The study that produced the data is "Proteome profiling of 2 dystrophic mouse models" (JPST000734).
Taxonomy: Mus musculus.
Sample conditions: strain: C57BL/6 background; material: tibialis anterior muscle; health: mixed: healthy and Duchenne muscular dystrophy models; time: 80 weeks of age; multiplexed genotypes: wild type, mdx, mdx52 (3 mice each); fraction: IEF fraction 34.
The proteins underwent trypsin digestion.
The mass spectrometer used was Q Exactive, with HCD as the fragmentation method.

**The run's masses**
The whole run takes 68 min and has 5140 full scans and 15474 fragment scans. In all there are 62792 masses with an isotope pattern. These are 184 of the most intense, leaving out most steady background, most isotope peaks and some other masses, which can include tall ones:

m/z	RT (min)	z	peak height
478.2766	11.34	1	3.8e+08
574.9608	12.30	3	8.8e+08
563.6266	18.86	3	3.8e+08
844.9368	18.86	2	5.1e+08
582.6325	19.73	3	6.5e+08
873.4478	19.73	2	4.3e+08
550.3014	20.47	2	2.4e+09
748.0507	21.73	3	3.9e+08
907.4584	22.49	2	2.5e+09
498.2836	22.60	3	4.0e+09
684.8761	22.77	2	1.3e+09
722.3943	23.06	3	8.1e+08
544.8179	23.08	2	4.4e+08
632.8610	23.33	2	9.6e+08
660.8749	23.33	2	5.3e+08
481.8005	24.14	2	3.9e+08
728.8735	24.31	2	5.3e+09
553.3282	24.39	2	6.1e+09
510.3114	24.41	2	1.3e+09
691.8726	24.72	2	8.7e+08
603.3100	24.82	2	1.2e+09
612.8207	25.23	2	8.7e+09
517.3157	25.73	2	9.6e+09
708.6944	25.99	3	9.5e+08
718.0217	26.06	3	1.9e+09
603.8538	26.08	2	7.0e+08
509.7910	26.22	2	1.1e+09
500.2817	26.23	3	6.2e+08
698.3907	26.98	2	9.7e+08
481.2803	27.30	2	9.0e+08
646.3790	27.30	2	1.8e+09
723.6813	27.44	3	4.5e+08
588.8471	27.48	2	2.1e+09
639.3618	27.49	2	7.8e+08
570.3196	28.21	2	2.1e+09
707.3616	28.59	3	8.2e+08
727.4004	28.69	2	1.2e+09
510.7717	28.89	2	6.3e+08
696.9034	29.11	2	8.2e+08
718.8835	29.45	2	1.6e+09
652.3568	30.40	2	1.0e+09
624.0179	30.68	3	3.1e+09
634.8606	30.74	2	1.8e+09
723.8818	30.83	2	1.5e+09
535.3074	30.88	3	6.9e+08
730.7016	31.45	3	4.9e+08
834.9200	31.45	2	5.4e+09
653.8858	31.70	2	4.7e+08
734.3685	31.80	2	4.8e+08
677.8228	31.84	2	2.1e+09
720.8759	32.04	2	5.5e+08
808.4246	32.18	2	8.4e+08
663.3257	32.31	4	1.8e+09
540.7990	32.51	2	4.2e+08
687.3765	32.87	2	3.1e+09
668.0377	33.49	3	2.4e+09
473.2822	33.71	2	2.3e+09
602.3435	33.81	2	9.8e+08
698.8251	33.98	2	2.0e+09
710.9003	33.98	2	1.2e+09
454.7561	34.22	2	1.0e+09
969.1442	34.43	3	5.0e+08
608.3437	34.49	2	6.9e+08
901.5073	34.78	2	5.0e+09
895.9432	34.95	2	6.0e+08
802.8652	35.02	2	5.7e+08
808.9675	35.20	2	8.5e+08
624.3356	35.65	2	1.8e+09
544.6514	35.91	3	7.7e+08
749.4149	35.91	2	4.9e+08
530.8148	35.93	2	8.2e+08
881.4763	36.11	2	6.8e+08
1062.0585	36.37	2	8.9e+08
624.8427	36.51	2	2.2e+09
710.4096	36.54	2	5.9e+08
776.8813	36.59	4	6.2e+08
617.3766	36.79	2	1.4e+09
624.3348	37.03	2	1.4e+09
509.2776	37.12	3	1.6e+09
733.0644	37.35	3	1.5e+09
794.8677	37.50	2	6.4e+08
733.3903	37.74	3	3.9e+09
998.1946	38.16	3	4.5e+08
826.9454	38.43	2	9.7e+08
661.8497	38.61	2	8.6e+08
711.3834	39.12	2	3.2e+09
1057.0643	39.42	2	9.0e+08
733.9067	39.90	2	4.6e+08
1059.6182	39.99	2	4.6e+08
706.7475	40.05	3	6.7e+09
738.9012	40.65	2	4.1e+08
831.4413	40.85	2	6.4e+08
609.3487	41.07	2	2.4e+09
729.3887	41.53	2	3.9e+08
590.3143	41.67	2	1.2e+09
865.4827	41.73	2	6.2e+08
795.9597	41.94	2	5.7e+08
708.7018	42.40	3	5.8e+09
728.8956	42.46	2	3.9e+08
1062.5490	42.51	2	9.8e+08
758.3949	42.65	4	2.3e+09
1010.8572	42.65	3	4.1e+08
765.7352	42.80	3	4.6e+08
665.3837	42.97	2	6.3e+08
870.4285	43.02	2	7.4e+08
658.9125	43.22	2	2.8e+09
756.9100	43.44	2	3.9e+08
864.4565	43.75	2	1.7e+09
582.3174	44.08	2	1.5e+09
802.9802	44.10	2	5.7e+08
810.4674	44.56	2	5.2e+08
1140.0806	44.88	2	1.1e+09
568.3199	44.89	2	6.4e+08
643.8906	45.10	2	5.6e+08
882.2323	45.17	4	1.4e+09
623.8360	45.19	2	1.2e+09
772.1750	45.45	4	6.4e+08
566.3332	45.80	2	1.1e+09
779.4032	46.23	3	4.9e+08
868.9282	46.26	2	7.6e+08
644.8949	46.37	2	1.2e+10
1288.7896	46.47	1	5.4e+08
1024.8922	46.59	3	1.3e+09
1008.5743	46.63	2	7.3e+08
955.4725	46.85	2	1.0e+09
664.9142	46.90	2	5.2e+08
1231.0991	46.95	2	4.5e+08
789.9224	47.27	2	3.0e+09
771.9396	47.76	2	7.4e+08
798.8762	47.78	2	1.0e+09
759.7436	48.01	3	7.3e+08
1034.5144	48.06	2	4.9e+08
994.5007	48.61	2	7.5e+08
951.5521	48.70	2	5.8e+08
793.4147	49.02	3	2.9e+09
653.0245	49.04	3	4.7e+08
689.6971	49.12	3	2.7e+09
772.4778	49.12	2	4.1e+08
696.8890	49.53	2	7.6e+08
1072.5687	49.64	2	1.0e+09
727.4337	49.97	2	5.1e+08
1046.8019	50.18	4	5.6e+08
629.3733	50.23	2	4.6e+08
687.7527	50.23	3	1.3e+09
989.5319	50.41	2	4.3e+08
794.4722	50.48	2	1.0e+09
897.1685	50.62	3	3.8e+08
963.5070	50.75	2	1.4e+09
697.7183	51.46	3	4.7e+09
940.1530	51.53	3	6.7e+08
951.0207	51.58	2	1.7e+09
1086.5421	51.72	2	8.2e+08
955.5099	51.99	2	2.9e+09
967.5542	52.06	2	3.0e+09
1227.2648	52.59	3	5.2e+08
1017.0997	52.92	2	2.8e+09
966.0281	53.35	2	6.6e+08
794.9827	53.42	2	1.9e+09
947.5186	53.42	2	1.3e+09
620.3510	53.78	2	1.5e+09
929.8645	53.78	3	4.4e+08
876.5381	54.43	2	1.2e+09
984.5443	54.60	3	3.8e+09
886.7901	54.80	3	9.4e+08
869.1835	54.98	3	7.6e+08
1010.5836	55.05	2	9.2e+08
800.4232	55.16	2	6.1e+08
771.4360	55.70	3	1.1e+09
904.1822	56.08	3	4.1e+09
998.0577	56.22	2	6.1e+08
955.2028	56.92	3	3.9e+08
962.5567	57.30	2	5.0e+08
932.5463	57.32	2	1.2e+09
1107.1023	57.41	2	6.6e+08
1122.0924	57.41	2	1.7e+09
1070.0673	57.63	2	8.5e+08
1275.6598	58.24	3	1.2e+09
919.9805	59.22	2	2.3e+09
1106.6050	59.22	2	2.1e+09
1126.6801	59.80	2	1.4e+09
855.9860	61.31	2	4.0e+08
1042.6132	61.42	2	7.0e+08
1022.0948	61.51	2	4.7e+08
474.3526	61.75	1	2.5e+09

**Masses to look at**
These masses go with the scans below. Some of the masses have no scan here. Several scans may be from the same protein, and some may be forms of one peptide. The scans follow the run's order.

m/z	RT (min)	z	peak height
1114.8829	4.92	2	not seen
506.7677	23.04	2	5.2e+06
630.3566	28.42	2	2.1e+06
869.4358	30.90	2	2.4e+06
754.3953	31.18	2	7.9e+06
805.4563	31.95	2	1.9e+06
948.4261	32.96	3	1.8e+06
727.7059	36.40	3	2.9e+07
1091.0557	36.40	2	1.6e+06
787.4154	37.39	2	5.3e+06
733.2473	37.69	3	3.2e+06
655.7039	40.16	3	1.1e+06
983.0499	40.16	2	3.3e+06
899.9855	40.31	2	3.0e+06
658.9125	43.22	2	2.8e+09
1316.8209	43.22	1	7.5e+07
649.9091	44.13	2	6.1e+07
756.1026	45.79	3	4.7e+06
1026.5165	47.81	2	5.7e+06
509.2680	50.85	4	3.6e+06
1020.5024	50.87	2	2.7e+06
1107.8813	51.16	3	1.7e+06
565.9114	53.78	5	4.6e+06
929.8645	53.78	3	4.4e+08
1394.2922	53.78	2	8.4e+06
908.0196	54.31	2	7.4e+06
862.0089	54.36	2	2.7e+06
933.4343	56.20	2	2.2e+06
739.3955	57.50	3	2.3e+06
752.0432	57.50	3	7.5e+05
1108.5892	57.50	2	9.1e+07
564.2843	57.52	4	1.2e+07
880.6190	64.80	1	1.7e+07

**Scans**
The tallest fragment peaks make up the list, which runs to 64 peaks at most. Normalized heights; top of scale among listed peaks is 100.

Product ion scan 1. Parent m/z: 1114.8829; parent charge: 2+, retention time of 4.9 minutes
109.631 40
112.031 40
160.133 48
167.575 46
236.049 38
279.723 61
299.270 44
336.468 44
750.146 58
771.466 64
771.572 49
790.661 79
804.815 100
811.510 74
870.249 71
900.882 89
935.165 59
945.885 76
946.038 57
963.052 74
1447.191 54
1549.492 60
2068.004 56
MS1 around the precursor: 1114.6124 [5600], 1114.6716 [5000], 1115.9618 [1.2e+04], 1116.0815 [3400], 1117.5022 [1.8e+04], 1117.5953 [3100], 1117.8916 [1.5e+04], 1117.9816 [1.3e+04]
Rank 1: none found

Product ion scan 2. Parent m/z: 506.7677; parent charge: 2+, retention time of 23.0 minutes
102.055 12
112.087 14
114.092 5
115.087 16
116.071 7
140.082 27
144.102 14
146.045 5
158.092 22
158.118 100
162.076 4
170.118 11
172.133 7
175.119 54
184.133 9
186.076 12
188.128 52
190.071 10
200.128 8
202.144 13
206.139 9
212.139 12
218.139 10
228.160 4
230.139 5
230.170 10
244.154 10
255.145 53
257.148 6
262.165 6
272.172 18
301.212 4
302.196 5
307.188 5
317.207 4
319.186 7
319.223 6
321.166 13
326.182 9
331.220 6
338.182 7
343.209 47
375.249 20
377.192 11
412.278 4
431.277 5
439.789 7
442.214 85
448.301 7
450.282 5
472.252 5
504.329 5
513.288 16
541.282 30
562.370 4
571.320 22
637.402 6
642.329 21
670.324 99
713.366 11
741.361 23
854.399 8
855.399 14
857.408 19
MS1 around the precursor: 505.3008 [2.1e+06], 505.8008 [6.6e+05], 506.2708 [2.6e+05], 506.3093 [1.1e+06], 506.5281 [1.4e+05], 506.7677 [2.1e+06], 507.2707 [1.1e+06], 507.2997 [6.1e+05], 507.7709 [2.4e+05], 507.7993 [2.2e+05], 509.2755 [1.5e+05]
Rank 1: [TMT6plex]-D[Dehydrated]DVEAPR
Reliability: weak, 45%
Other contenders: [TMT6plex]-DD[Dehydrated]VEAPR, weak, 45%
The doubt is over which residue is modified.
Protein: Titin (Ttn, A2ASS6)
Fragments explained for the leading candidate: 175.119: y1; 272.172: y2; 343.209: y3; 472.252: y4; 571.320: y5; 442.214: b2; 541.282: b3; 670.324: b4; 741.361: b5; 158.092: y1-NH3; 255.145: y2-NH3; 326.182: y3-NH3; 513.288: a3; 642.329: a4; 713.366: a5; 102.055: imm. E; 112.087: imm. R-NH3; 230.170: cleaved tag

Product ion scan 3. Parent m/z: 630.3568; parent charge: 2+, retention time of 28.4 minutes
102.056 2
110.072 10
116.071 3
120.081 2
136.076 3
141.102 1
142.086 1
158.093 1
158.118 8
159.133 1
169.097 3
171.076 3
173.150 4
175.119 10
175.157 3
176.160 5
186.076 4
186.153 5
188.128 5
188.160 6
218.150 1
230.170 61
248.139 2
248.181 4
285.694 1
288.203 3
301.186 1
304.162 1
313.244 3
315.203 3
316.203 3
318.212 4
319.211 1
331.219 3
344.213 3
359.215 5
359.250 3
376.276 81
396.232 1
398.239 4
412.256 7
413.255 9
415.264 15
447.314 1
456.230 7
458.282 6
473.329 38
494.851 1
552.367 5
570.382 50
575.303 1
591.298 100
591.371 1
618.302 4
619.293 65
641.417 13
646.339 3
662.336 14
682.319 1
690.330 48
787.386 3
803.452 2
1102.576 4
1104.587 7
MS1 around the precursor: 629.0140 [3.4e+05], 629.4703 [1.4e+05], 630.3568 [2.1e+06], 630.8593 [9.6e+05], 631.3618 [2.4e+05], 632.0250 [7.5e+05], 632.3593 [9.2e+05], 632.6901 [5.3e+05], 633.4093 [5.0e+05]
Rank 1: [TMT6plex]-D[Dehydrated]EYAPPK[TMT6plex]
Reliability: moderate, 80%
Other contenders: [TMT6plex]-DE[Dehydrated]YAPPK[TMT6plex], very weak, 10%
The doubt is over which residue is modified.
Protein: Titin (Ttn, A2ASS6)
Fragments explained for the leading candidate: 376.276: y1; 473.329: y2; 570.382: y3; 641.417: y4; 456.230: b2; 619.293: b3; 690.330: b4; 787.386: b5; 359.250: y1-NH3; 552.367: y3-H2O; 591.298: a3; 662.336: a4; 141.102: internal AP-CO; 169.097: internal AP; 102.056: imm. E; 136.076: imm. Y; 230.170: cleaved tag

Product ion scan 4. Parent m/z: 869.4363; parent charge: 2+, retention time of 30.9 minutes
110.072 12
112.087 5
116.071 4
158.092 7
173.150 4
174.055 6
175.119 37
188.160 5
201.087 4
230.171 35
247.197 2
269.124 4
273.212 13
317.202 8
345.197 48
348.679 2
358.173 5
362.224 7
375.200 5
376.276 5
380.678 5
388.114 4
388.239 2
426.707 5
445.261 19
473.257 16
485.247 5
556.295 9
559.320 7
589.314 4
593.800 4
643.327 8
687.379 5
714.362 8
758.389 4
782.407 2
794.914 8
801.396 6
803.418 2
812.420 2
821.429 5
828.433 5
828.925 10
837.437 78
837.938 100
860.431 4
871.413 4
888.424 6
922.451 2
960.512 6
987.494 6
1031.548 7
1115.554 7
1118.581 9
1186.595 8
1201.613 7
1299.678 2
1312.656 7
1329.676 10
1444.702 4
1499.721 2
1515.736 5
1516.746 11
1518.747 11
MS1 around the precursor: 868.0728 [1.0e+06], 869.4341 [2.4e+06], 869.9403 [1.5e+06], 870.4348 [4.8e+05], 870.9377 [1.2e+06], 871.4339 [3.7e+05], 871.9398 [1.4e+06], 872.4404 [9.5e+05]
Rank 1: [TMT6plex]-DQM[Oxidation]SASSVQALAER
Reliability: very strong, 99%
Protein: Syntaxin-6 (Stx6, Q9JKK1)
Peaks accounted for: 175.119: y1; 375.200: y3; 559.320: y5; 687.379: y6; 960.512: y9; 1031.548: y10; 1118.581: y11; 345.197: b1; 473.257: b2; 158.092: y1-NH3; 358.173: y3-NH3; 1201.613: y12-CH4SO; 1329.676: y13-CH4SO; 556.295: b3-CH4SO; 643.327: b4-CH4SO; 714.362: b5-CH4SO; 801.396: b6-CH4SO; 888.424: b7-CH4SO; 987.494: b8-CH4SO; 1115.554: b9-CH4SO; 1186.595: b10-CH4SO; 1299.678: b11-CH4SO; 317.202: a1; 445.261: a2; 837.437: p-CH4SO(2+); 860.431: p-H2O(2+); 112.087: imm. R-NH3; 230.171: cleaved tag; 837.938: p-CH4SO(2+) M+1

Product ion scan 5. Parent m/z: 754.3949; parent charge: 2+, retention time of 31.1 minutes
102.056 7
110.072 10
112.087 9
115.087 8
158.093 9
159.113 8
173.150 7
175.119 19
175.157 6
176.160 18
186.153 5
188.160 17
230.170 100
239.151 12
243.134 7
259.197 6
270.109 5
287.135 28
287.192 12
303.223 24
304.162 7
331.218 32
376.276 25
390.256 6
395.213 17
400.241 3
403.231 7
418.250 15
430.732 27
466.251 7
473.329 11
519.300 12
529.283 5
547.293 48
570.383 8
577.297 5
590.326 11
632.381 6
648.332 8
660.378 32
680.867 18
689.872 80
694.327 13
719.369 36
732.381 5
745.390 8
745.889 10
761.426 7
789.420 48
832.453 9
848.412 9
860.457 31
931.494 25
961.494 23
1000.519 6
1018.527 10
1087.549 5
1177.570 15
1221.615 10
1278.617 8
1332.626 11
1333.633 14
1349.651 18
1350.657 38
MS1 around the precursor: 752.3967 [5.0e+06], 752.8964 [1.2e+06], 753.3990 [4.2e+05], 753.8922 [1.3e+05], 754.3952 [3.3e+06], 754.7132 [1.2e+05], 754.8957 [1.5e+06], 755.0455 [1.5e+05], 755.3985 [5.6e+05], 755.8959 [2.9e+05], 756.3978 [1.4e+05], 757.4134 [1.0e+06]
Rank 1: [TMT6plex]-TSELEAASSVRE
Reliability: very strong, 99%
Protein: Titin (Ttn, A2ASS6)
Peaks accounted for: 304.162: y2; 403.231: y3; 577.297: y5; 648.332: y6; 719.369: y7; 848.412: y8; 961.494: y9; 1177.570: y11; 331.218: b1; 418.250: b2; 547.293: b3; 660.378: b4; 789.420: b5; 860.457: b6; 931.494: b7; 1018.527: b8; 680.867: b11(2+); 287.135: y2-NH3; 400.241: b2-H2O; 529.283: b3-H2O; 1000.519: b8-H2O; 1087.549: b9-H2O; 303.223: a1; 390.256: a2; 519.300: a3; 632.381: a4; 761.426: a5; 745.390: p-H2O(2+); 243.134: internal EL; 102.056: imm. E; 112.087: imm. R-NH3; 230.170: cleaved tag; 745.889: p-H2O(2+) M+1

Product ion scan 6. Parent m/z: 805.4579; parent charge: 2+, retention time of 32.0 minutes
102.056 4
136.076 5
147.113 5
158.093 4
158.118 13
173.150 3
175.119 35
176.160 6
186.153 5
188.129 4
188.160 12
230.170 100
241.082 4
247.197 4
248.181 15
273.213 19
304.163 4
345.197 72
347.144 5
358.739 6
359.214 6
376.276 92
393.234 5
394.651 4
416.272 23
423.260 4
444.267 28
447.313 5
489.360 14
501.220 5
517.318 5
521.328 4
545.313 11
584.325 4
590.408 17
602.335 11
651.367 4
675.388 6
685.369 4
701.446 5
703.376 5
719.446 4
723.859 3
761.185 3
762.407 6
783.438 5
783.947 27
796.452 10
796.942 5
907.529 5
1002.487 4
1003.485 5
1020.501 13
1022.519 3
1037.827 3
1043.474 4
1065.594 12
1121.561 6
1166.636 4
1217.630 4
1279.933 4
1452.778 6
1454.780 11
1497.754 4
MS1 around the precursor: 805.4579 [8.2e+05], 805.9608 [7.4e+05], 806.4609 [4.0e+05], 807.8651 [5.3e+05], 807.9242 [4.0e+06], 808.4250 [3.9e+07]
Rank 1: [TMT6plex]-N[Deamidated]VTGTTSETIK[TMT6plex]
Reliability: very strong, 99%
Protein: Titin (Ttn, A2ASS6)
Peaks accounted for: 376.276: y1; 489.360: y2; 590.408: y3; 719.446: y4; 907.529: y6; 1065.594: y8; 1166.636: y9; 345.197: b1; 444.267: b2; 545.313: b3; 602.335: b4; 703.376: b5; 1020.501: b8; 1121.561: b9; 701.446: y4-H2O; 584.325: b4-H2O; 685.369: b5-H2O; 1002.487: b8-H2O; 1003.485: b8-NH3; 416.272: a2; 517.318: a3; 675.388: a5; 796.452: p-H2O(2+); 796.942: p-NH3(2+); 102.056: imm. E; 230.170: cleaved tag

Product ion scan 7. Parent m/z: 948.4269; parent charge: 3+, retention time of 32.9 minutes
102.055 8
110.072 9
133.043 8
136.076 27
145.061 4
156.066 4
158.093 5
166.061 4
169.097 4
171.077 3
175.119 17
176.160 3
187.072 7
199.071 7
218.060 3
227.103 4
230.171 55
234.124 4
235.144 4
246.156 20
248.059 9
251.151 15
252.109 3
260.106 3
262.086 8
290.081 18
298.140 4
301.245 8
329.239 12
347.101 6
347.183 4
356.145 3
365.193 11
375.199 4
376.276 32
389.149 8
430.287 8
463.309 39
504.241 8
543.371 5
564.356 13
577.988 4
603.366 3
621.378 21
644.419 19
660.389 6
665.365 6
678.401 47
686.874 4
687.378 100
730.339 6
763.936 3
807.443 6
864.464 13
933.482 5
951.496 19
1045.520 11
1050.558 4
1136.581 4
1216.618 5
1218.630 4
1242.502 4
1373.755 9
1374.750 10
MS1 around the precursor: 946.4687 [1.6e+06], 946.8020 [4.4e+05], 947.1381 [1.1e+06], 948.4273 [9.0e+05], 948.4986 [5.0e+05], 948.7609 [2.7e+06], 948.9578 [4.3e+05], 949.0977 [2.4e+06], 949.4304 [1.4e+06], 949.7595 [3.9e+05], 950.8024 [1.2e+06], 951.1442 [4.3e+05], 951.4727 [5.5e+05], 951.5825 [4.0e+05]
Rank 1: IHNLSESDC[Carbamidomethyl]GEYVC[Carbamidomethyl]EVSGEGGTSK[TMT6plex]
Reliability: very strong, 99%
Protein: Titin (Ttn, A2ASS6)
Peaks accounted for: 376.276: y1; 463.309: y2; 564.356: y3; 621.378: y4; 678.401: y5; 807.443: y6; 864.464: y7; 951.496: y8; 1050.558: y9; 251.151: b2; 365.193: b3; 1242.502: b11; 603.366: y4-H2O; 660.389: y5-H2O; 933.482: y8-H2O; 347.183: b3-H2O; 347.101: internal C[Carbamidomethyl]GE; 389.149: internal VC[Carbamidomethyl]E; 102.055: imm. E; 110.072: imm. H; 133.043: imm. C(cam); 136.076: imm. Y; 230.171: cleaved tag

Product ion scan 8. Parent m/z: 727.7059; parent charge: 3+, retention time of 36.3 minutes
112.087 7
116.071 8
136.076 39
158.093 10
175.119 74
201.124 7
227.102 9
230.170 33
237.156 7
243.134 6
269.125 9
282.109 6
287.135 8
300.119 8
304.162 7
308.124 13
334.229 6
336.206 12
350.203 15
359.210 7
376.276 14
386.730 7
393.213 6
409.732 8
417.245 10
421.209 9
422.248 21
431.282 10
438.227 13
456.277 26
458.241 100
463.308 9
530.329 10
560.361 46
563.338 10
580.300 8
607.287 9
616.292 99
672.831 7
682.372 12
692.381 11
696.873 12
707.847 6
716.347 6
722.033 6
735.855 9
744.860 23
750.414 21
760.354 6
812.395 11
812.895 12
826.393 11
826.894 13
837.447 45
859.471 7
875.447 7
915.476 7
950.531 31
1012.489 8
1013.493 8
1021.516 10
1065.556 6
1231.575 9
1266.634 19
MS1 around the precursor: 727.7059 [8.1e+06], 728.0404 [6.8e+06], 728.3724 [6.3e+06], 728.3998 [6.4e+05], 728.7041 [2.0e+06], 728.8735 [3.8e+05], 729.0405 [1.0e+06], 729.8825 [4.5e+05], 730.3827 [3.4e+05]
Rank 1: [TMT6plex]-SRPETDGGSDISGYIIER
Reliability: very strong, 99%
Protein: Titin (Ttn, A2ASS6)
Peaks accounted for: 175.119: y1; 304.162: y2; 417.245: y3; 530.329: y4; 750.414: y6; 837.447: y7; 950.531: y8; 1065.556: y9; 1266.634: y12; 237.156: b2(2+); 350.203: b4(2+); 915.476: b6; 458.241: b6(2+); 1231.575: b10; 616.292: b10(2+); 672.831: b11(2+); 716.347: b12(2+); 744.860: b13(2+); 826.393: b14(2+); 158.093: y1-NH3; 287.135: y2-NH3; 456.277: b2-NH3; 682.372: b4-NH3; 1012.489: b8-NH3; 607.287: b10-H2O(2+); 735.855: b13-H2O(2+); 722.033: p-NH3(3+); 201.124: internal IS; 227.102: internal PE; 243.134: internal IE; 308.124: internal SGY; 421.209: internal ISGY; 112.087: imm. R-NH3; 136.076: imm. Y; 230.170: cleaved tag; 826.894: b14(2+) M+1; 1013.493: b8-NH3 M+1

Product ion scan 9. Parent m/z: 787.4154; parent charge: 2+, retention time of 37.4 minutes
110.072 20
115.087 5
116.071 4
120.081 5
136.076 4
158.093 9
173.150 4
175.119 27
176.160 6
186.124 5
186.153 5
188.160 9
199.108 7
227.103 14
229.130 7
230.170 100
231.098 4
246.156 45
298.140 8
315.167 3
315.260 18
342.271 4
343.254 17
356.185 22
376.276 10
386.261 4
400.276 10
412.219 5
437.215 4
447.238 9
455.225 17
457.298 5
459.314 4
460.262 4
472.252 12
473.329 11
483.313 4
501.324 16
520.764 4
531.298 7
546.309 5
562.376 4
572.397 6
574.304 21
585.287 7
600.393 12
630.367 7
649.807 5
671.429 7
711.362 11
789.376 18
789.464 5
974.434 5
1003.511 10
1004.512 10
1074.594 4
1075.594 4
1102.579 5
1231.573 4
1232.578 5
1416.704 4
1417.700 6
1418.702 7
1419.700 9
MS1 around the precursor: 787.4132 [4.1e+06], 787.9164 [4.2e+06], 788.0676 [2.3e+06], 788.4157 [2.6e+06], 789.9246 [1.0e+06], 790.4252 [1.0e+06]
Rank 1: [TMT6plex]-LGTVADC[Carbamidomethyl]GVPEAR
Reliability: very strong, 99%
Protein: Succinate-semialdehyde dehydrogenase, mitochondrial (Aldh5a1, Q8BWF0)
Peaks accounted for: 175.119: y1; 246.156: y2; 472.252: y4; 974.434: y9; 1231.573: y12; 343.254: b1; 400.276: b2; 501.324: b3; 600.393: b4; 671.429: b5; 1003.511: b8; 1102.579: b9; 158.093: y1-NH3; 229.130: y2-NH3; 455.225: y4-NH3; 483.313: b3-H2O; 315.260: a1; 473.329: a3; 572.397: a4; 298.140: internal PEA; 230.170: cleaved tag; 1004.512: b8 M+1; 1232.578: y12 M+1

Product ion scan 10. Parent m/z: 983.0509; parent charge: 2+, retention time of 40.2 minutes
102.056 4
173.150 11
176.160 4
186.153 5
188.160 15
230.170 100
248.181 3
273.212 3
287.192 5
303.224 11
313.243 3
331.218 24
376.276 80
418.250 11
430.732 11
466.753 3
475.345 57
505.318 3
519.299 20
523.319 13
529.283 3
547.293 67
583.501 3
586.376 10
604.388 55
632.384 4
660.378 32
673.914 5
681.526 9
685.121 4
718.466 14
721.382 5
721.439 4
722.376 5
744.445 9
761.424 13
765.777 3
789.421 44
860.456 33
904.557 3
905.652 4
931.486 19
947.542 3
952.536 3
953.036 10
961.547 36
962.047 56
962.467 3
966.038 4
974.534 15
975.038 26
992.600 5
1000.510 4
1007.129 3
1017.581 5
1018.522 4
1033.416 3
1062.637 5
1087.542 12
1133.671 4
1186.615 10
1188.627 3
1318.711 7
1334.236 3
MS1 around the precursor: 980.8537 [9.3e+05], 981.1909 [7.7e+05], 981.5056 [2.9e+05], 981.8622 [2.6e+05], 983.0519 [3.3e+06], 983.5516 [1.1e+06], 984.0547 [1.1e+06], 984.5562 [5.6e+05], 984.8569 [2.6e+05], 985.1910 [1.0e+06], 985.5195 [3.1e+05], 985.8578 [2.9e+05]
Rank 1: [TMT6plex]-TSELEAASSVREVK[TMT6plex] at M+1
Reliability: strong, 90%
Protein: Titin (Ttn, A2ASS6)
Peaks accounted for: 376.276: y1; 475.345: y2; 604.388: y3; 331.218: b1; 418.250: b2; 547.293: b3; 660.378: b4; 789.421: b5; 860.456: b6; 931.486: b7; 1018.522: b8; 586.376: y3-H2O; 529.283: b3-H2O; 1000.510: b8-H2O; 1087.542: b9-H2O; 1186.615: b10-H2O; 303.224: a1; 519.299: a3; 632.384: a4; 761.424: a5; 102.056: imm. E; 230.170: cleaved tag

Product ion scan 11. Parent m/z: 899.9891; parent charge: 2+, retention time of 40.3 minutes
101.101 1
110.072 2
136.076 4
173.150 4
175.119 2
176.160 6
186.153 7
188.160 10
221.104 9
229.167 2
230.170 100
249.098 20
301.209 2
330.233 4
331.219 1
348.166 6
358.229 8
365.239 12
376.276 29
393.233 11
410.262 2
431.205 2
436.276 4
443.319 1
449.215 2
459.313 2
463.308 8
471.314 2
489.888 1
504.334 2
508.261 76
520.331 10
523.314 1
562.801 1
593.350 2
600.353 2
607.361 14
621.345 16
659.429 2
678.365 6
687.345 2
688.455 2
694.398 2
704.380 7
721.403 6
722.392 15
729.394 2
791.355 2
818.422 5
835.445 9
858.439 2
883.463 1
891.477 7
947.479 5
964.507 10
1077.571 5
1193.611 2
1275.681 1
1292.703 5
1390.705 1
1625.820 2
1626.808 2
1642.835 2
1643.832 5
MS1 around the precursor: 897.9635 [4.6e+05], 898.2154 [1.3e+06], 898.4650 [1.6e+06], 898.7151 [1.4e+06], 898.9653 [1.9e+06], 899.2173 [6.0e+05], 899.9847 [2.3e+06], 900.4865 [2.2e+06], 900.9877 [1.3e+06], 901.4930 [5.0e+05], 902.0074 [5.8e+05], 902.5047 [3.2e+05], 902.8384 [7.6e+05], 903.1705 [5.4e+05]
Rank 1: [TMT6plex]-YN[Deamidated]LTLENNSGSK[TMT6plex]
Reliability: strong, 90%
Protein: Titin (Ttn, A2ASS6)
Peaks accounted for: 376.276: y1; 463.308: y2; 520.331: y3; 607.361: y4; 721.403: y5; 835.445: y6; 1077.571: y8; 393.233: b1; 508.261: b2; 621.345: b3; 722.392: b4; 818.422: y6-NH3; 704.380: b4-H2O; 365.239: a1; 593.350: a3; 694.398: a4; 891.477: p-NH3(2+); 136.076: imm. Y; 230.170: cleaved tag

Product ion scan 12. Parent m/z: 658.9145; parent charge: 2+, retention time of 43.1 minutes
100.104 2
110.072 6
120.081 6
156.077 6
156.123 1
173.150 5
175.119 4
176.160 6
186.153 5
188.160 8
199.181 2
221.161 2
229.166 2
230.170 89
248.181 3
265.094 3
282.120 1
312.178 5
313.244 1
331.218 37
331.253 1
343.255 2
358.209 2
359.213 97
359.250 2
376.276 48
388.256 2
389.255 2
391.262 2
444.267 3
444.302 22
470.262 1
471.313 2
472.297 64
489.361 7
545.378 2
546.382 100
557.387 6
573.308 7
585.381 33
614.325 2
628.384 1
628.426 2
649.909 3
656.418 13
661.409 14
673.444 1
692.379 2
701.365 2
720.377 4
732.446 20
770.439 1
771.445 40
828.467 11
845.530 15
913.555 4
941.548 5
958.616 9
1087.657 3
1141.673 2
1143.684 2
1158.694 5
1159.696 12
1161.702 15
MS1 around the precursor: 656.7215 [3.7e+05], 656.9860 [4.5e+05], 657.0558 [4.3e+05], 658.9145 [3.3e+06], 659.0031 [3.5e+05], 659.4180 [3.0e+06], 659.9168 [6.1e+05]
Rank 1: [TMT6plex]-EIIADGLK[TMT6plex]
Reliability: very strong, 99%
Protein: Titin (Ttn, A2ASS6)
Peaks accounted for: 376.276: y1; 489.361: y2; 546.382: y3; 661.409: y4; 732.446: y5; 845.530: y6; 958.616: y7; 359.213: b1; 472.297: b2; 585.381: b3; 656.418: b4; 771.445: b5; 828.467: b6; 941.548: b7; 359.250: y1-NH3; 331.218: a1; 444.302: a2; 557.387: a3; 628.426: a4; 913.555: a7; 649.909: p-H2O(2+); 230.170: cleaved tag

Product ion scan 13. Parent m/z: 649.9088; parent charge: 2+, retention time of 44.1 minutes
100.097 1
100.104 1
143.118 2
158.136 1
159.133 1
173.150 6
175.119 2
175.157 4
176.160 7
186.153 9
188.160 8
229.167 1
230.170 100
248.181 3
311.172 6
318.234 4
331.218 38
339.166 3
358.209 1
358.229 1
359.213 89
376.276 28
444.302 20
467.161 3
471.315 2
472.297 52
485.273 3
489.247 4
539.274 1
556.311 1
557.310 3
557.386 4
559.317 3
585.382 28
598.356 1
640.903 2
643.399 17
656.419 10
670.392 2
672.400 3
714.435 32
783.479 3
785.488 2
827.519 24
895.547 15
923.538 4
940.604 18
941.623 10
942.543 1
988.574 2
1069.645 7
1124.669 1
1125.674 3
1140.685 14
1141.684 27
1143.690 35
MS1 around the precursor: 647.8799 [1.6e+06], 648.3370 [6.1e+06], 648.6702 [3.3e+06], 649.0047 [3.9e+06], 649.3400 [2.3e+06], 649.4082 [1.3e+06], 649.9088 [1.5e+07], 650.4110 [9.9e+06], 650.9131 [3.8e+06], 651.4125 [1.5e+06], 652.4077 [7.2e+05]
Against scan 12, the neutral mass is about 18.01 Da lighter. Recurring here: scan 12's b1, b2, b3, b4 and y1. Moved by the same mass: that scan's b7 to 923.538, y4 to 643.399, y5 to 714.435, y6 to 827.519, y7 to 940.604.
Rank 1: [TMT6plex]-EIIAD[Dehydrated]GLK[TMT6plex]
Reliability: strong, 85%
Protein: Titin (Ttn, A2ASS6)
Peaks accounted for: 376.276: y1; 643.399: y4; 714.435: y5; 827.519: y6; 940.604: y7; 359.213: b1; 472.297: b2; 585.382: b3; 656.419: b4; 923.538: b7; 331.218: a1; 444.302: a2; 557.386: a3; 895.547: a7; 640.903: p-H2O(2+); 339.166: internal IAD[Dehydrated]G; 230.170: cleaved tag

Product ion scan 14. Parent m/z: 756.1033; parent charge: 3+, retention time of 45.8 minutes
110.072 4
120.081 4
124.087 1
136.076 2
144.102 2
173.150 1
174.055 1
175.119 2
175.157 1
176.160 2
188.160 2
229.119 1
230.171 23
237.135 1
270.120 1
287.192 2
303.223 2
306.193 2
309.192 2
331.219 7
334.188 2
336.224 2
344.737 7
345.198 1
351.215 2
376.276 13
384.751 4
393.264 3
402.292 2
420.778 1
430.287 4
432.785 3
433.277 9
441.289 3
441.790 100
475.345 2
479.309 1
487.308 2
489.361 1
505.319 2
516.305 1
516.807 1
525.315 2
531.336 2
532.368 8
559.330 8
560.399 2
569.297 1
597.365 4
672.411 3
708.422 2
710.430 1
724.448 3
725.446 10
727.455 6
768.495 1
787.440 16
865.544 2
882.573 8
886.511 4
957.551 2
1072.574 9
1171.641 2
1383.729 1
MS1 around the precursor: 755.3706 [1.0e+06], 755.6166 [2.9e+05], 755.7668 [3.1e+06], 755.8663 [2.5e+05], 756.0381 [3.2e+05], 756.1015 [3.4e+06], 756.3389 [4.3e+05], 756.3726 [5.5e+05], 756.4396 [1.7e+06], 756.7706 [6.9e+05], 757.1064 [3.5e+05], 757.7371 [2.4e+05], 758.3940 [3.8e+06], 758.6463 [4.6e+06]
Rank 1: [TMT6plex]-TVELDVADVPDPPRGVK[TMT6plex] at M+1
Reliability: very strong, 99%
Protein: Titin (Ttn, A2ASS6)
Peaks accounted for: 376.276: y1; 475.345: y2; 532.368: y3; 344.737: y4(2+); 393.264: y5(2+); 882.573: y6; 441.790: y6(2+); 597.365: y9(2+); 331.219: b1; 430.287: b2; 559.330: b3; 672.411: b4; 787.440: b5; 886.511: b6; 957.551: b7; 1072.574: b8; 1171.641: b9; 1383.729: b11; 336.224: y4-NH3(2+); 768.495: y5-NH3; 384.751: y5-NH3(2+); 865.544: y6-NH3; 433.277: y6-NH3(2+); 303.223: a1; 402.292: a2; 531.336: a3; 229.119: internal VE; 351.215: internal PPR; 230.171: cleaved tag

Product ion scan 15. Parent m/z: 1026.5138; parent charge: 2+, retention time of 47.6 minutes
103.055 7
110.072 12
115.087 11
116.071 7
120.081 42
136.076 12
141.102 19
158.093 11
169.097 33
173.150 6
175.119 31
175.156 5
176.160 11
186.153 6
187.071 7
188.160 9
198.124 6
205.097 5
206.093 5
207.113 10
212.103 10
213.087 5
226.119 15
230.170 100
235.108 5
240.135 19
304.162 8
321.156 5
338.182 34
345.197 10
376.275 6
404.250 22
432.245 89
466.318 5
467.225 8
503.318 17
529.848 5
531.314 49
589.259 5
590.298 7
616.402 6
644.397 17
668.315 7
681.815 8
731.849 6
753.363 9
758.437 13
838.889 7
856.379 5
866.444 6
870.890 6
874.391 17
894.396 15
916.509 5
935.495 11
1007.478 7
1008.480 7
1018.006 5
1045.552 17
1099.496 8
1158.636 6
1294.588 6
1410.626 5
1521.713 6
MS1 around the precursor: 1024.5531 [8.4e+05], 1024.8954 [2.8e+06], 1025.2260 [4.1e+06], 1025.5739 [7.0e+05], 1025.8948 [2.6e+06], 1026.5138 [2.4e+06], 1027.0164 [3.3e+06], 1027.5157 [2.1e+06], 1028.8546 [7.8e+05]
Rank 1: [TMT6plex]-W[Oxidation]VLNGTELPNSEEYR
Reliability: strong, 90%
Protein: Titin (Ttn, A2ASS6)
Peaks accounted for: 175.119: y1; 338.182: y2; 467.225: y3; 894.396: y7; 1007.478: y8; 1294.588: y11; 1521.713: y13; 432.245: b1; 531.314: b2; 644.397: b3; 758.437: b4; 916.509: b6; 1045.552: b7; 1158.636: b8; 158.093: y1-NH3; 321.156: y2-NH3; 404.250: a1; 503.318: a2; 616.402: a3; 1018.006: p-NH3(2+); 212.103: internal PN; 136.076: imm. Y; 230.170: cleaved tag; 1008.480: y8 M+1

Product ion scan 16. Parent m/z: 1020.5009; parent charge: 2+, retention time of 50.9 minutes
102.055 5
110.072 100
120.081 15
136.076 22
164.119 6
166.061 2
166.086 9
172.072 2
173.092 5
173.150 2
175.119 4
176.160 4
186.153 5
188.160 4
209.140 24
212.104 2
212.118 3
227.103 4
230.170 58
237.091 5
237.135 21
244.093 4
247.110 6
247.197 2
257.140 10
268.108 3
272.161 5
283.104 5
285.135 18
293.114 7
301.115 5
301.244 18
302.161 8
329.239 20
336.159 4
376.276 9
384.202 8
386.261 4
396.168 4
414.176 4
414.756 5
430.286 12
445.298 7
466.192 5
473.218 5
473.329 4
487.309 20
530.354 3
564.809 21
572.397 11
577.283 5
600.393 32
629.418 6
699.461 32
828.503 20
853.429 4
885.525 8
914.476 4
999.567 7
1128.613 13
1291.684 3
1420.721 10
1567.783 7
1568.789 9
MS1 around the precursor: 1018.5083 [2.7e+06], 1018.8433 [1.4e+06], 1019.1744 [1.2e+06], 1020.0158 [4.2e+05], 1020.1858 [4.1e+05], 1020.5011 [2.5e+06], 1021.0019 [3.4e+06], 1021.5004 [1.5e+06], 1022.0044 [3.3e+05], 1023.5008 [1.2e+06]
Rank 1: [TMT6plex]-VTGLVEGNEYEFHVM[Oxidation]A
Reliability: very strong, 99%
Protein: Titin (Ttn, A2ASS6)
Peaks accounted for: 237.091: y2; 336.159: y3; 473.218: y4; 329.239: b1; 430.286: b2; 487.309: b3; 600.393: b4; 699.461: b5; 828.503: b6; 885.525: b7; 999.567: b8; 1128.613: b9; 1291.684: b10; 1420.721: b11; 1567.783: b12; 173.092: y2-CH4SO; 272.161: y3-CH4SO; 301.244: a1; 572.397: a4; 172.072: internal GN; 209.140: internal HV-CO; 237.135: internal HV; 244.093: internal NE; 247.110: internal VM[Oxidation]; 257.140: internal FH-CO; 283.104: internal EGN-H2O; 285.135: internal FH; 293.114: internal EY; 301.115: internal EGN; 384.202: internal FHV; 396.168: internal EFH-H2O; 414.176: internal EFH; 102.055: imm. E; 110.072: imm. H; 120.081: imm. F; 136.076: imm. Y; 230.170: cleaved tag; 1568.789: b12 M+1

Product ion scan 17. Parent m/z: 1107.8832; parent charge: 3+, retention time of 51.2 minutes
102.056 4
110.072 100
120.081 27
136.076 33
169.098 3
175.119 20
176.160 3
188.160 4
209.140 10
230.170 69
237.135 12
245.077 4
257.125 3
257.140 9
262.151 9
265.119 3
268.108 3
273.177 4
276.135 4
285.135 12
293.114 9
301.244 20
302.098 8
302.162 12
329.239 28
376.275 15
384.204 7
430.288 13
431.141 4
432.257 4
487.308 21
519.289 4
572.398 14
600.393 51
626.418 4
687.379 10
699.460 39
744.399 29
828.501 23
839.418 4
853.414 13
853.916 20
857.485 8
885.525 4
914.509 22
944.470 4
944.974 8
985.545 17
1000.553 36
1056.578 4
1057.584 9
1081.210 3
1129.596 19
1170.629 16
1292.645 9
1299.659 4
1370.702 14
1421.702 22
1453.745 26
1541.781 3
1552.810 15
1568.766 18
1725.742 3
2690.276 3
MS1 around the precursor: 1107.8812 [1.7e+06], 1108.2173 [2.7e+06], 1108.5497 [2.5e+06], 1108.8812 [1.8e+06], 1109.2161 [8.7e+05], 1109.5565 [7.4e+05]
Compared with scan 16, this peptide measures about 1281.64 Da heavier. The peaks in common include scan 16's b1, b2, b3, b4, b5, b6 and b7.
Rank 1: [TMT6plex]-VTGLVEGN[Deamidated]EYEFHVM[Oxidation]AENAAGIGPASGISR
Reliability: very strong, 99%
Protein: Titin (Ttn, A2ASS6)
Peaks accounted for: 175.119: y1; 262.151: y2; 432.257: y4; 519.289: y5; 687.379: y7; 744.399: y8; 857.485: y9; 914.509: y10; 985.545: y11; 1056.578: y12; 1170.629: y13; 1299.659: y14; 1370.702: y15; 329.239: b1; 430.288: b2; 487.308: b3; 600.393: b4; 699.460: b5; 828.501: b6; 885.525: b7; 1000.553: b8; 1129.596: b9; 1421.702: b11; 1568.766: b12; 853.414: b13(2+); 1453.745: y16-CH4SO; 1552.810: y17-CH4SO; 301.244: a1; 572.398: a4; 169.098: internal PA; 209.140: internal HV-CO; 237.135: internal HV; 245.077: internal N[Deamidated]E; 257.125: internal NAA; 257.140: internal FH-CO; 265.119: internal EY-CO; 285.135: internal FH; 293.114: internal EY; 302.098: internal EGN[Deamidated]; 384.204: internal FHV; 431.141: internal EGN[Deamidated]E; 102.056: imm. E; 110.072: imm. H; 120.081: imm. F; 136.076: imm. Y; 230.170: cleaved tag; 853.916: b13(2+) M+1

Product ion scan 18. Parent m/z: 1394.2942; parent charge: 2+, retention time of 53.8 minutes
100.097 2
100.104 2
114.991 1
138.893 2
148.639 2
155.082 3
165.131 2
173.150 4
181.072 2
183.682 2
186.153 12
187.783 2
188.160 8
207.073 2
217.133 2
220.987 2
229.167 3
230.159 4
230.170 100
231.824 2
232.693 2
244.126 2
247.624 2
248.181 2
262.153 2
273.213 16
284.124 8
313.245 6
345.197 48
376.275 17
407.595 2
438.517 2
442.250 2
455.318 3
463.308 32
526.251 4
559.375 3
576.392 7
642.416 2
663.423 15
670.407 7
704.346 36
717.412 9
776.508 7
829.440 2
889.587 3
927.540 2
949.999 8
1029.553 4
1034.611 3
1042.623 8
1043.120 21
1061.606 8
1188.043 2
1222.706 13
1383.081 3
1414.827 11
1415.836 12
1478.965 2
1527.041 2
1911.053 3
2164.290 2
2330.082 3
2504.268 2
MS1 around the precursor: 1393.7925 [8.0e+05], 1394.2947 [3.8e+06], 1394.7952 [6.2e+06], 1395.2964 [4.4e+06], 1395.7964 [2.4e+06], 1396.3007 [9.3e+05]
Rank 1: [TMT6plex]-DPFDK[TMT6plex]PSQPGELEILSISK[TMT6plex]
Reliability: very strong, 99%
Protein: Titin (Ttn, A2ASS6)
Peaks accounted for: 376.275: y1; 463.308: y2; 576.392: y3; 663.423: y4; 776.508: y5; 889.587: y6; 1414.827: y11; 1042.623: y15(2+); 345.197: b1; 442.250: b2; 704.346: b4; 1061.606: b5; 949.999: b13(2+); 155.082: internal PG; 284.124: internal PGE; 455.318: internal K[TMT6plex]P; 526.251: internal PGELE; 670.407: internal K[TMT6plex]PSQ; 717.412: internal PFDK[TMT6plex]; 230.170: cleaved tag; 1415.836: y11 M+1

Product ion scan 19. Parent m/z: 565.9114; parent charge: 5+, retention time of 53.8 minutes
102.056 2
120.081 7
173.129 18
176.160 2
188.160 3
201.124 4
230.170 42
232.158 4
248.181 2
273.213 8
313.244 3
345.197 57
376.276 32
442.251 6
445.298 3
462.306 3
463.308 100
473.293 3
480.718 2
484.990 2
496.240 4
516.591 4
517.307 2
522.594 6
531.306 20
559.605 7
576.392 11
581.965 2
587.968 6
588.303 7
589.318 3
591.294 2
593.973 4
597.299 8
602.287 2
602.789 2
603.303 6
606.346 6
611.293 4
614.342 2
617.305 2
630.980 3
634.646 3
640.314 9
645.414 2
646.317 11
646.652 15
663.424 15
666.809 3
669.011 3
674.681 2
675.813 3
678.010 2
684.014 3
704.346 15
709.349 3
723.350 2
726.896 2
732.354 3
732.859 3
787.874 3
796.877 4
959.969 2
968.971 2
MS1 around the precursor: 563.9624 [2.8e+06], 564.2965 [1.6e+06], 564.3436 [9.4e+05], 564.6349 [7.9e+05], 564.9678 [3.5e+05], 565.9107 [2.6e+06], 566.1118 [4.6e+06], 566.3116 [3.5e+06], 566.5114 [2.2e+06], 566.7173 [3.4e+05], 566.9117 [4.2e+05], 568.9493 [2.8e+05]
Against scan 18, the neutral mass is about 37.95 Da heavier. Shared peaks include that scan's b1, b2, b4, y1, y2, y3 and y4. Shifted by that mass, divided by the ion's charge: scan 18's b13(2+) to 968.971.
Rank 1: [TMT6plex]-DPFDK[TMT6plex]PSQPGELEILSISK[TMT6plex] with a calcium ion in place of two protons (+37.947 Da) (unlocalised)
Reliability: strong, 90%
Protein: Titin (Ttn, A2ASS6)
Peaks accounted for: 376.276: y1; 463.308: y2; 232.158: y2(2+); 576.392: y3; 663.424: y4; 445.298: y6(2+); 726.896: y11(2+); 345.197: b1; 442.251: b2; 589.318: b3; 704.346: b4; 531.306: b5(2+); 968.971: b13(2+); 645.414: y4-H2O; 614.342: b7-H2O(2+); 959.969: b13-H2O(2+); 173.129: internal LS-CO; 201.124: internal LS; 473.293: internal DK[TMT6plex]; 102.056: imm. E; 120.081: imm. F; 230.170: cleaved tag

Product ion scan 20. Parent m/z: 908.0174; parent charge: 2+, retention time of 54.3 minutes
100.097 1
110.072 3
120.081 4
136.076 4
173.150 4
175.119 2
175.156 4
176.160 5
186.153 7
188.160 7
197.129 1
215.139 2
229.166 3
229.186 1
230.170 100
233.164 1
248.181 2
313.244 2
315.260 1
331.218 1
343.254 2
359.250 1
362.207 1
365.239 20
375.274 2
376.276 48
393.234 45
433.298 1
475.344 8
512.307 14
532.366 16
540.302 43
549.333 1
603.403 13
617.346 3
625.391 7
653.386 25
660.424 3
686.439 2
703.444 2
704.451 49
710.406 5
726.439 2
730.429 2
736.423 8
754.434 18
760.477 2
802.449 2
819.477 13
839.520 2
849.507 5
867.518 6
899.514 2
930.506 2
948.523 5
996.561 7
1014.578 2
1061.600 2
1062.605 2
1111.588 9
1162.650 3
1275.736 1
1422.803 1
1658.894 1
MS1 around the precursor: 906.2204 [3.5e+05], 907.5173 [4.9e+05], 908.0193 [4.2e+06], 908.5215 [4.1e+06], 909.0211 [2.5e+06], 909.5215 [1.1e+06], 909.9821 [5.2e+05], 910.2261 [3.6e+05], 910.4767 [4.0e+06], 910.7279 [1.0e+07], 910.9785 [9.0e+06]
Rank 1: [TMT6plex]-YFLTLEN[Deamidated]TAGVK[TMT6plex]
Reliability: very strong, 99%
Protein: Titin (Ttn, A2ASS6)
Peaks accounted for: 376.276: y1; 475.344: y2; 532.366: y3; 603.403: y4; 704.451: y5; 819.477: y6; 948.523: y7; 1061.600: y8; 1162.650: y9; 1275.736: y10; 1422.803: y11; 393.234: b1; 540.302: b2; 653.386: b3; 754.434: b4; 867.518: b5; 996.561: b6; 1111.588: b7; 359.250: y1-NH3; 686.439: y5-H2O; 802.449: y6-NH3; 930.506: y7-H2O; 736.423: b4-H2O; 849.507: b5-H2O; 365.239: a1; 512.307: a2; 625.391: a3; 726.439: a4; 839.520: a5; 899.514: p-NH3(2+); 197.129: internal LT-H2O; 215.139: internal LT; 362.207: internal FLT; 120.081: imm. F; 136.076: imm. Y; 230.170: cleaved tag; 1062.605: y8 M+1

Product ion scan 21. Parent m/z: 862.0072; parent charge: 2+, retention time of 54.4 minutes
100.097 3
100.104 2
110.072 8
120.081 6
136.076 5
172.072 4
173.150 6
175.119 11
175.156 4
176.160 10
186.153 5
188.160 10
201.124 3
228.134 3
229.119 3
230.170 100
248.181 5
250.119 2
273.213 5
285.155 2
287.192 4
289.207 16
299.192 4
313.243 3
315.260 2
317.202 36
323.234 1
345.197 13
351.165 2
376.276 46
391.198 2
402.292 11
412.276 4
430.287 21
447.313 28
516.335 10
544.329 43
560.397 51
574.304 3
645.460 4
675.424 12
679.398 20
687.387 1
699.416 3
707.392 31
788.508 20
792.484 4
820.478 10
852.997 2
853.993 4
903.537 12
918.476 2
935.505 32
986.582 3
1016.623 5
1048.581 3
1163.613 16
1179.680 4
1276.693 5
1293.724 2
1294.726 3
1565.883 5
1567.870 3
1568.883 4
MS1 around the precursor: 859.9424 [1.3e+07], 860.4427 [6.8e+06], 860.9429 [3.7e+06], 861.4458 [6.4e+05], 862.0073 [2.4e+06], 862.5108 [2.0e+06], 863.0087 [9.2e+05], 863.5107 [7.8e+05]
Rank 1: [TMT6plex]-SLNYIDLDLAK[TMT6plex]
Reliability: very strong, 99%
Protein: Insulin receptor substrate 1 (Irs1, P35569)
Peaks accounted for: 376.276: y1; 447.313: y2; 560.397: y3; 675.424: y4; 788.508: y5; 903.537: y6; 1016.623: y7; 1179.680: y8; 1293.724: y9; 317.202: b1; 430.287: b2; 544.329: b3; 707.392: b4; 820.478: b5; 935.505: b6; 1048.581: b7; 1163.613: b8; 1276.693: b9; 412.276: b2-H2O; 918.476: b6-NH3; 289.207: a1; 402.292: a2; 516.335: a3; 679.398: a4; 792.484: a5; 852.997: p-H2O(2+); 201.124: internal ID-CO; 228.134: internal LN; 229.119: internal ID; 391.198: internal LNY; 136.076: imm. Y; 230.170: cleaved tag

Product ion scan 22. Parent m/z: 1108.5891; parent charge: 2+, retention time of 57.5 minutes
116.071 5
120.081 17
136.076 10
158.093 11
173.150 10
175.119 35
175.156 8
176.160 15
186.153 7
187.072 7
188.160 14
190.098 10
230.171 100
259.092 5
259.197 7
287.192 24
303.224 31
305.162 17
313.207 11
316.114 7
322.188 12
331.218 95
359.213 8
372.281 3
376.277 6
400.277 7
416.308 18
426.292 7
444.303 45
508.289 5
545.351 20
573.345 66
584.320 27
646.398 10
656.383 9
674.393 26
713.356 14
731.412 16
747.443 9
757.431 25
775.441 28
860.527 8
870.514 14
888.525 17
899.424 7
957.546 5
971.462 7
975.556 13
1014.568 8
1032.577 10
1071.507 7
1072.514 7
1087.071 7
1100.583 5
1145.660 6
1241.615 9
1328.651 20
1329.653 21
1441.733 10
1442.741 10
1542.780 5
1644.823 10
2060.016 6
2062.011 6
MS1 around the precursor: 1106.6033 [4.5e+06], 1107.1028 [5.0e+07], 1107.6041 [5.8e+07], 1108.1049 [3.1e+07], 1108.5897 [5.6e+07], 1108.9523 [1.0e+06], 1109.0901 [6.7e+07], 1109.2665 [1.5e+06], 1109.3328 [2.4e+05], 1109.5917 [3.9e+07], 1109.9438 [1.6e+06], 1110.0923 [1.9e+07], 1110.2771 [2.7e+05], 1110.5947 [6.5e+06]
Rank 1: [TMT6plex]-TLETTISGLTAGEEYVFR
Reliability: very strong, 99%
Protein: Titin (Ttn, A2ASS6)
Peaks accounted for: 175.119: y1; 322.188: y2; 584.320: y4; 713.356: y5; 899.424: y7; 1071.507: y9; 1241.615: y11; 1328.651: y12; 1441.733: y13; 1542.780: y14; 331.218: b1; 444.303: b2; 573.345: b3; 674.393: b4; 775.441: b5; 888.525: b6; 975.556: b7; 1032.577: b8; 1145.660: b9; 158.093: y1-NH3; 305.162: y2-NH3; 426.292: b2-H2O; 656.383: b4-H2O; 757.431: b5-H2O; 870.514: b6-H2O; 957.546: b7-H2O; 1014.568: b8-H2O; 303.224: a1; 416.308: a2; 545.351: a3; 646.398: a4; 747.443: a5; 860.527: a6; 187.072: internal GE; 259.092: internal EE; 316.114: internal GEE; 120.081: imm. F; 136.076: imm. Y; 230.171: cleaved tag; 1072.514: y9 M+1; 1329.653: y12 M+1; 1442.741: y13 M+1

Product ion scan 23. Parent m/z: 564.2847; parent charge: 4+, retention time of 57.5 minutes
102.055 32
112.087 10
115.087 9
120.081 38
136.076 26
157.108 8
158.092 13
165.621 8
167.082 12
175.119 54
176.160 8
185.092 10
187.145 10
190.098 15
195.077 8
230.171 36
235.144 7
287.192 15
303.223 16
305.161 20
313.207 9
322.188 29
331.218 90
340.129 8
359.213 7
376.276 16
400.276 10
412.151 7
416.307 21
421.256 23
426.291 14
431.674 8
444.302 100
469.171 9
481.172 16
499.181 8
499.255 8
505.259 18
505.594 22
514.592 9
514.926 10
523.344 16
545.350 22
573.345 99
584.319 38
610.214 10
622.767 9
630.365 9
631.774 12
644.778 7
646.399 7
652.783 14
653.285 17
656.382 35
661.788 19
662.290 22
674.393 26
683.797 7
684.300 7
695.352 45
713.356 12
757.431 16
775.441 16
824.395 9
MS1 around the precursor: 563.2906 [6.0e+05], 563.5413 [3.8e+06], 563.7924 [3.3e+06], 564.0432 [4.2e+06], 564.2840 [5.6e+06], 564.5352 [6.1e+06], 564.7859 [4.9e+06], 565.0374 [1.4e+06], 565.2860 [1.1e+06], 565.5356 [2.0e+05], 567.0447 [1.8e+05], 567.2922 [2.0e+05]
Against scan 22, the neutral mass is about 37.95 Da heavier. Recurring here: scan 22's b2, b3, b4, b5, y1, y2, y4 and y5.
Rank 1: [TMT6plex]-TLETTISGLTAGEEYVFR + a calcium ion in place of two protons (+37.947 Da) (site open)
Reliability: strong, 90%
Protein: Titin (Ttn, A2ASS6)
Peaks accounted for: 175.119: y1; 322.188: y2; 421.256: y3; 584.319: y4; 713.356: y5; 683.797: y12(2+); 331.218: b1; 444.302: b2; 573.345: b3; 674.393: b4; 775.441: b5; 157.108: y1-H2O; 158.092: y1-NH3; 305.161: y2-NH3; 695.352: y5-H2O; 431.674: y6-H2O(2+); 631.774: y11-NH3(2+); 426.291: b2-H2O; 656.382: b4-H2O; 757.431: b5-H2O; 303.223: a1; 416.307: a2; 545.350: a3; 646.399: a4; 102.055: imm. E; 112.087: imm. R-NH3; 120.081: imm. F; 136.076: imm. Y; 230.171: cleaved tag; 684.300: y12(2+) M+1

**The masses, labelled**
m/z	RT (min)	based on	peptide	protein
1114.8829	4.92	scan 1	unknown	-
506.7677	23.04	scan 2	[TMT6plex]-D[Dehydrated]DVEAPR (site uncertain)	Ttn
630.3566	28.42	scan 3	[TMT6plex]-D[Dehydrated]EYAPPK[TMT6plex] (site uncertain)	Ttn
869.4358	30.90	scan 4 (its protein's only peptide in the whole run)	[TMT6plex]-DQM[Oxidation]SASSVQALAER	Stx6 (rests on one peptide)
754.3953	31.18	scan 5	[TMT6plex]-TSELEAASSVRE	Ttn
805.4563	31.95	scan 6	[TMT6plex]-N[Deamidated]VTGTTSETIK[TMT6plex]	Ttn
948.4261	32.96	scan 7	IHNLSESDC[Carbamidomethyl]GEYVC[Carbamidomethyl]EVSGEGGTSK[TMT6plex]	Ttn
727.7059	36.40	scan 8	[TMT6plex]-SRPETDGGSDISGYIIER	Ttn
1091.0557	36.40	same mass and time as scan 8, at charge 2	[TMT6plex]-SRPETDGGSDISGYIIER	Ttn
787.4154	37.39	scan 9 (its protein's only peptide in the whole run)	[TMT6plex]-LGTVADC[Carbamidomethyl]GVPEAR	Aldh5a1 (rests on one peptide)
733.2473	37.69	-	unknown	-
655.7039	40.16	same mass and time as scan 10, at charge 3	[TMT6plex]-TSELEAASSVREVK[TMT6plex] at M+1	Ttn
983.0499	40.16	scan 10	[TMT6plex]-TSELEAASSVREVK[TMT6plex] at M+1	Ttn
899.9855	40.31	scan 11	[TMT6plex]-YN[Deamidated]LTLENNSGSK[TMT6plex]	Ttn
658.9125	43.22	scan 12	[TMT6plex]-EIIADGLK[TMT6plex]	Ttn
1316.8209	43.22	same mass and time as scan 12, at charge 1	[TMT6plex]-EIIADGLK[TMT6plex]	Ttn
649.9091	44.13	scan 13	[TMT6plex]-EIIAD[Dehydrated]GLK[TMT6plex]	Ttn
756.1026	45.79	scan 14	[TMT6plex]-TVELDVADVPDPPRGVK[TMT6plex] at M+1	Ttn
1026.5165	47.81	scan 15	[TMT6plex]-W[Oxidation]VLNGTELPNSEEYR	Ttn
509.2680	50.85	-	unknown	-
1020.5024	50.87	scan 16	[TMT6plex]-VTGLVEGNEYEFHVM[Oxidation]A	Ttn
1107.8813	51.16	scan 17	[TMT6plex]-VTGLVEGN[Deamidated]EYEFHVM[Oxidation]AENAAGIGPASGISR	Ttn
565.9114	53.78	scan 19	[TMT6plex]-DPFDK[TMT6plex]PSQPGELEILSISK[TMT6plex] with a calcium ion in place of two protons (+37.947 Da) (unlocalised)	Ttn
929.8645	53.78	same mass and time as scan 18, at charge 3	[TMT6plex]-DPFDK[TMT6plex]PSQPGELEILSISK[TMT6plex]	Ttn
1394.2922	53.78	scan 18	[TMT6plex]-DPFDK[TMT6plex]PSQPGELEILSISK[TMT6plex]	Ttn
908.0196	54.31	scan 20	[TMT6plex]-YFLTLEN[Deamidated]TAGVK[TMT6plex]	Ttn
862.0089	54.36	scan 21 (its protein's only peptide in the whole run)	[TMT6plex]-SLNYIDLDLAK[TMT6plex]	Irs1 (rests on one peptide)
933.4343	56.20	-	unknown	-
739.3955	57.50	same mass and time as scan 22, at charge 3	[TMT6plex]-TLETTISGLTAGEEYVFR	Ttn
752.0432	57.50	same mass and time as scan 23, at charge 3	[TMT6plex]-TLETTISGLTAGEEYVFR and a calcium ion in place of two protons (+37.947 Da), position not fixed by the fragments	Ttn
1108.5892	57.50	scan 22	[TMT6plex]-TLETTISGLTAGEEYVFR	Ttn
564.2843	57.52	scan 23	[TMT6plex]-TLETTISGLTAGEEYVFR with a calcium ion in place of two protons (+37.947 Da) (unlocalised)	Ttn
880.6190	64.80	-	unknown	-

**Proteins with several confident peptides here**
- Scans 2, 3, 5, 6, 7, 8, 10, 11, 12, 13, 14, 15, 16, 17, 18, 19, 20, 22 and 23: 16 peptides of Titin (Ttn, A2ASS6). These scans cover residues 26965-26976, 27139-27156, 27571-27577, 27793-27810, 30003-30032, 30507-30518, 30828-30834, 31604-31614, 32215-32233, 32756-32763, 32902-32918, 34291-34304, 34567-34590 and 34859-34873 of its 35213 residues.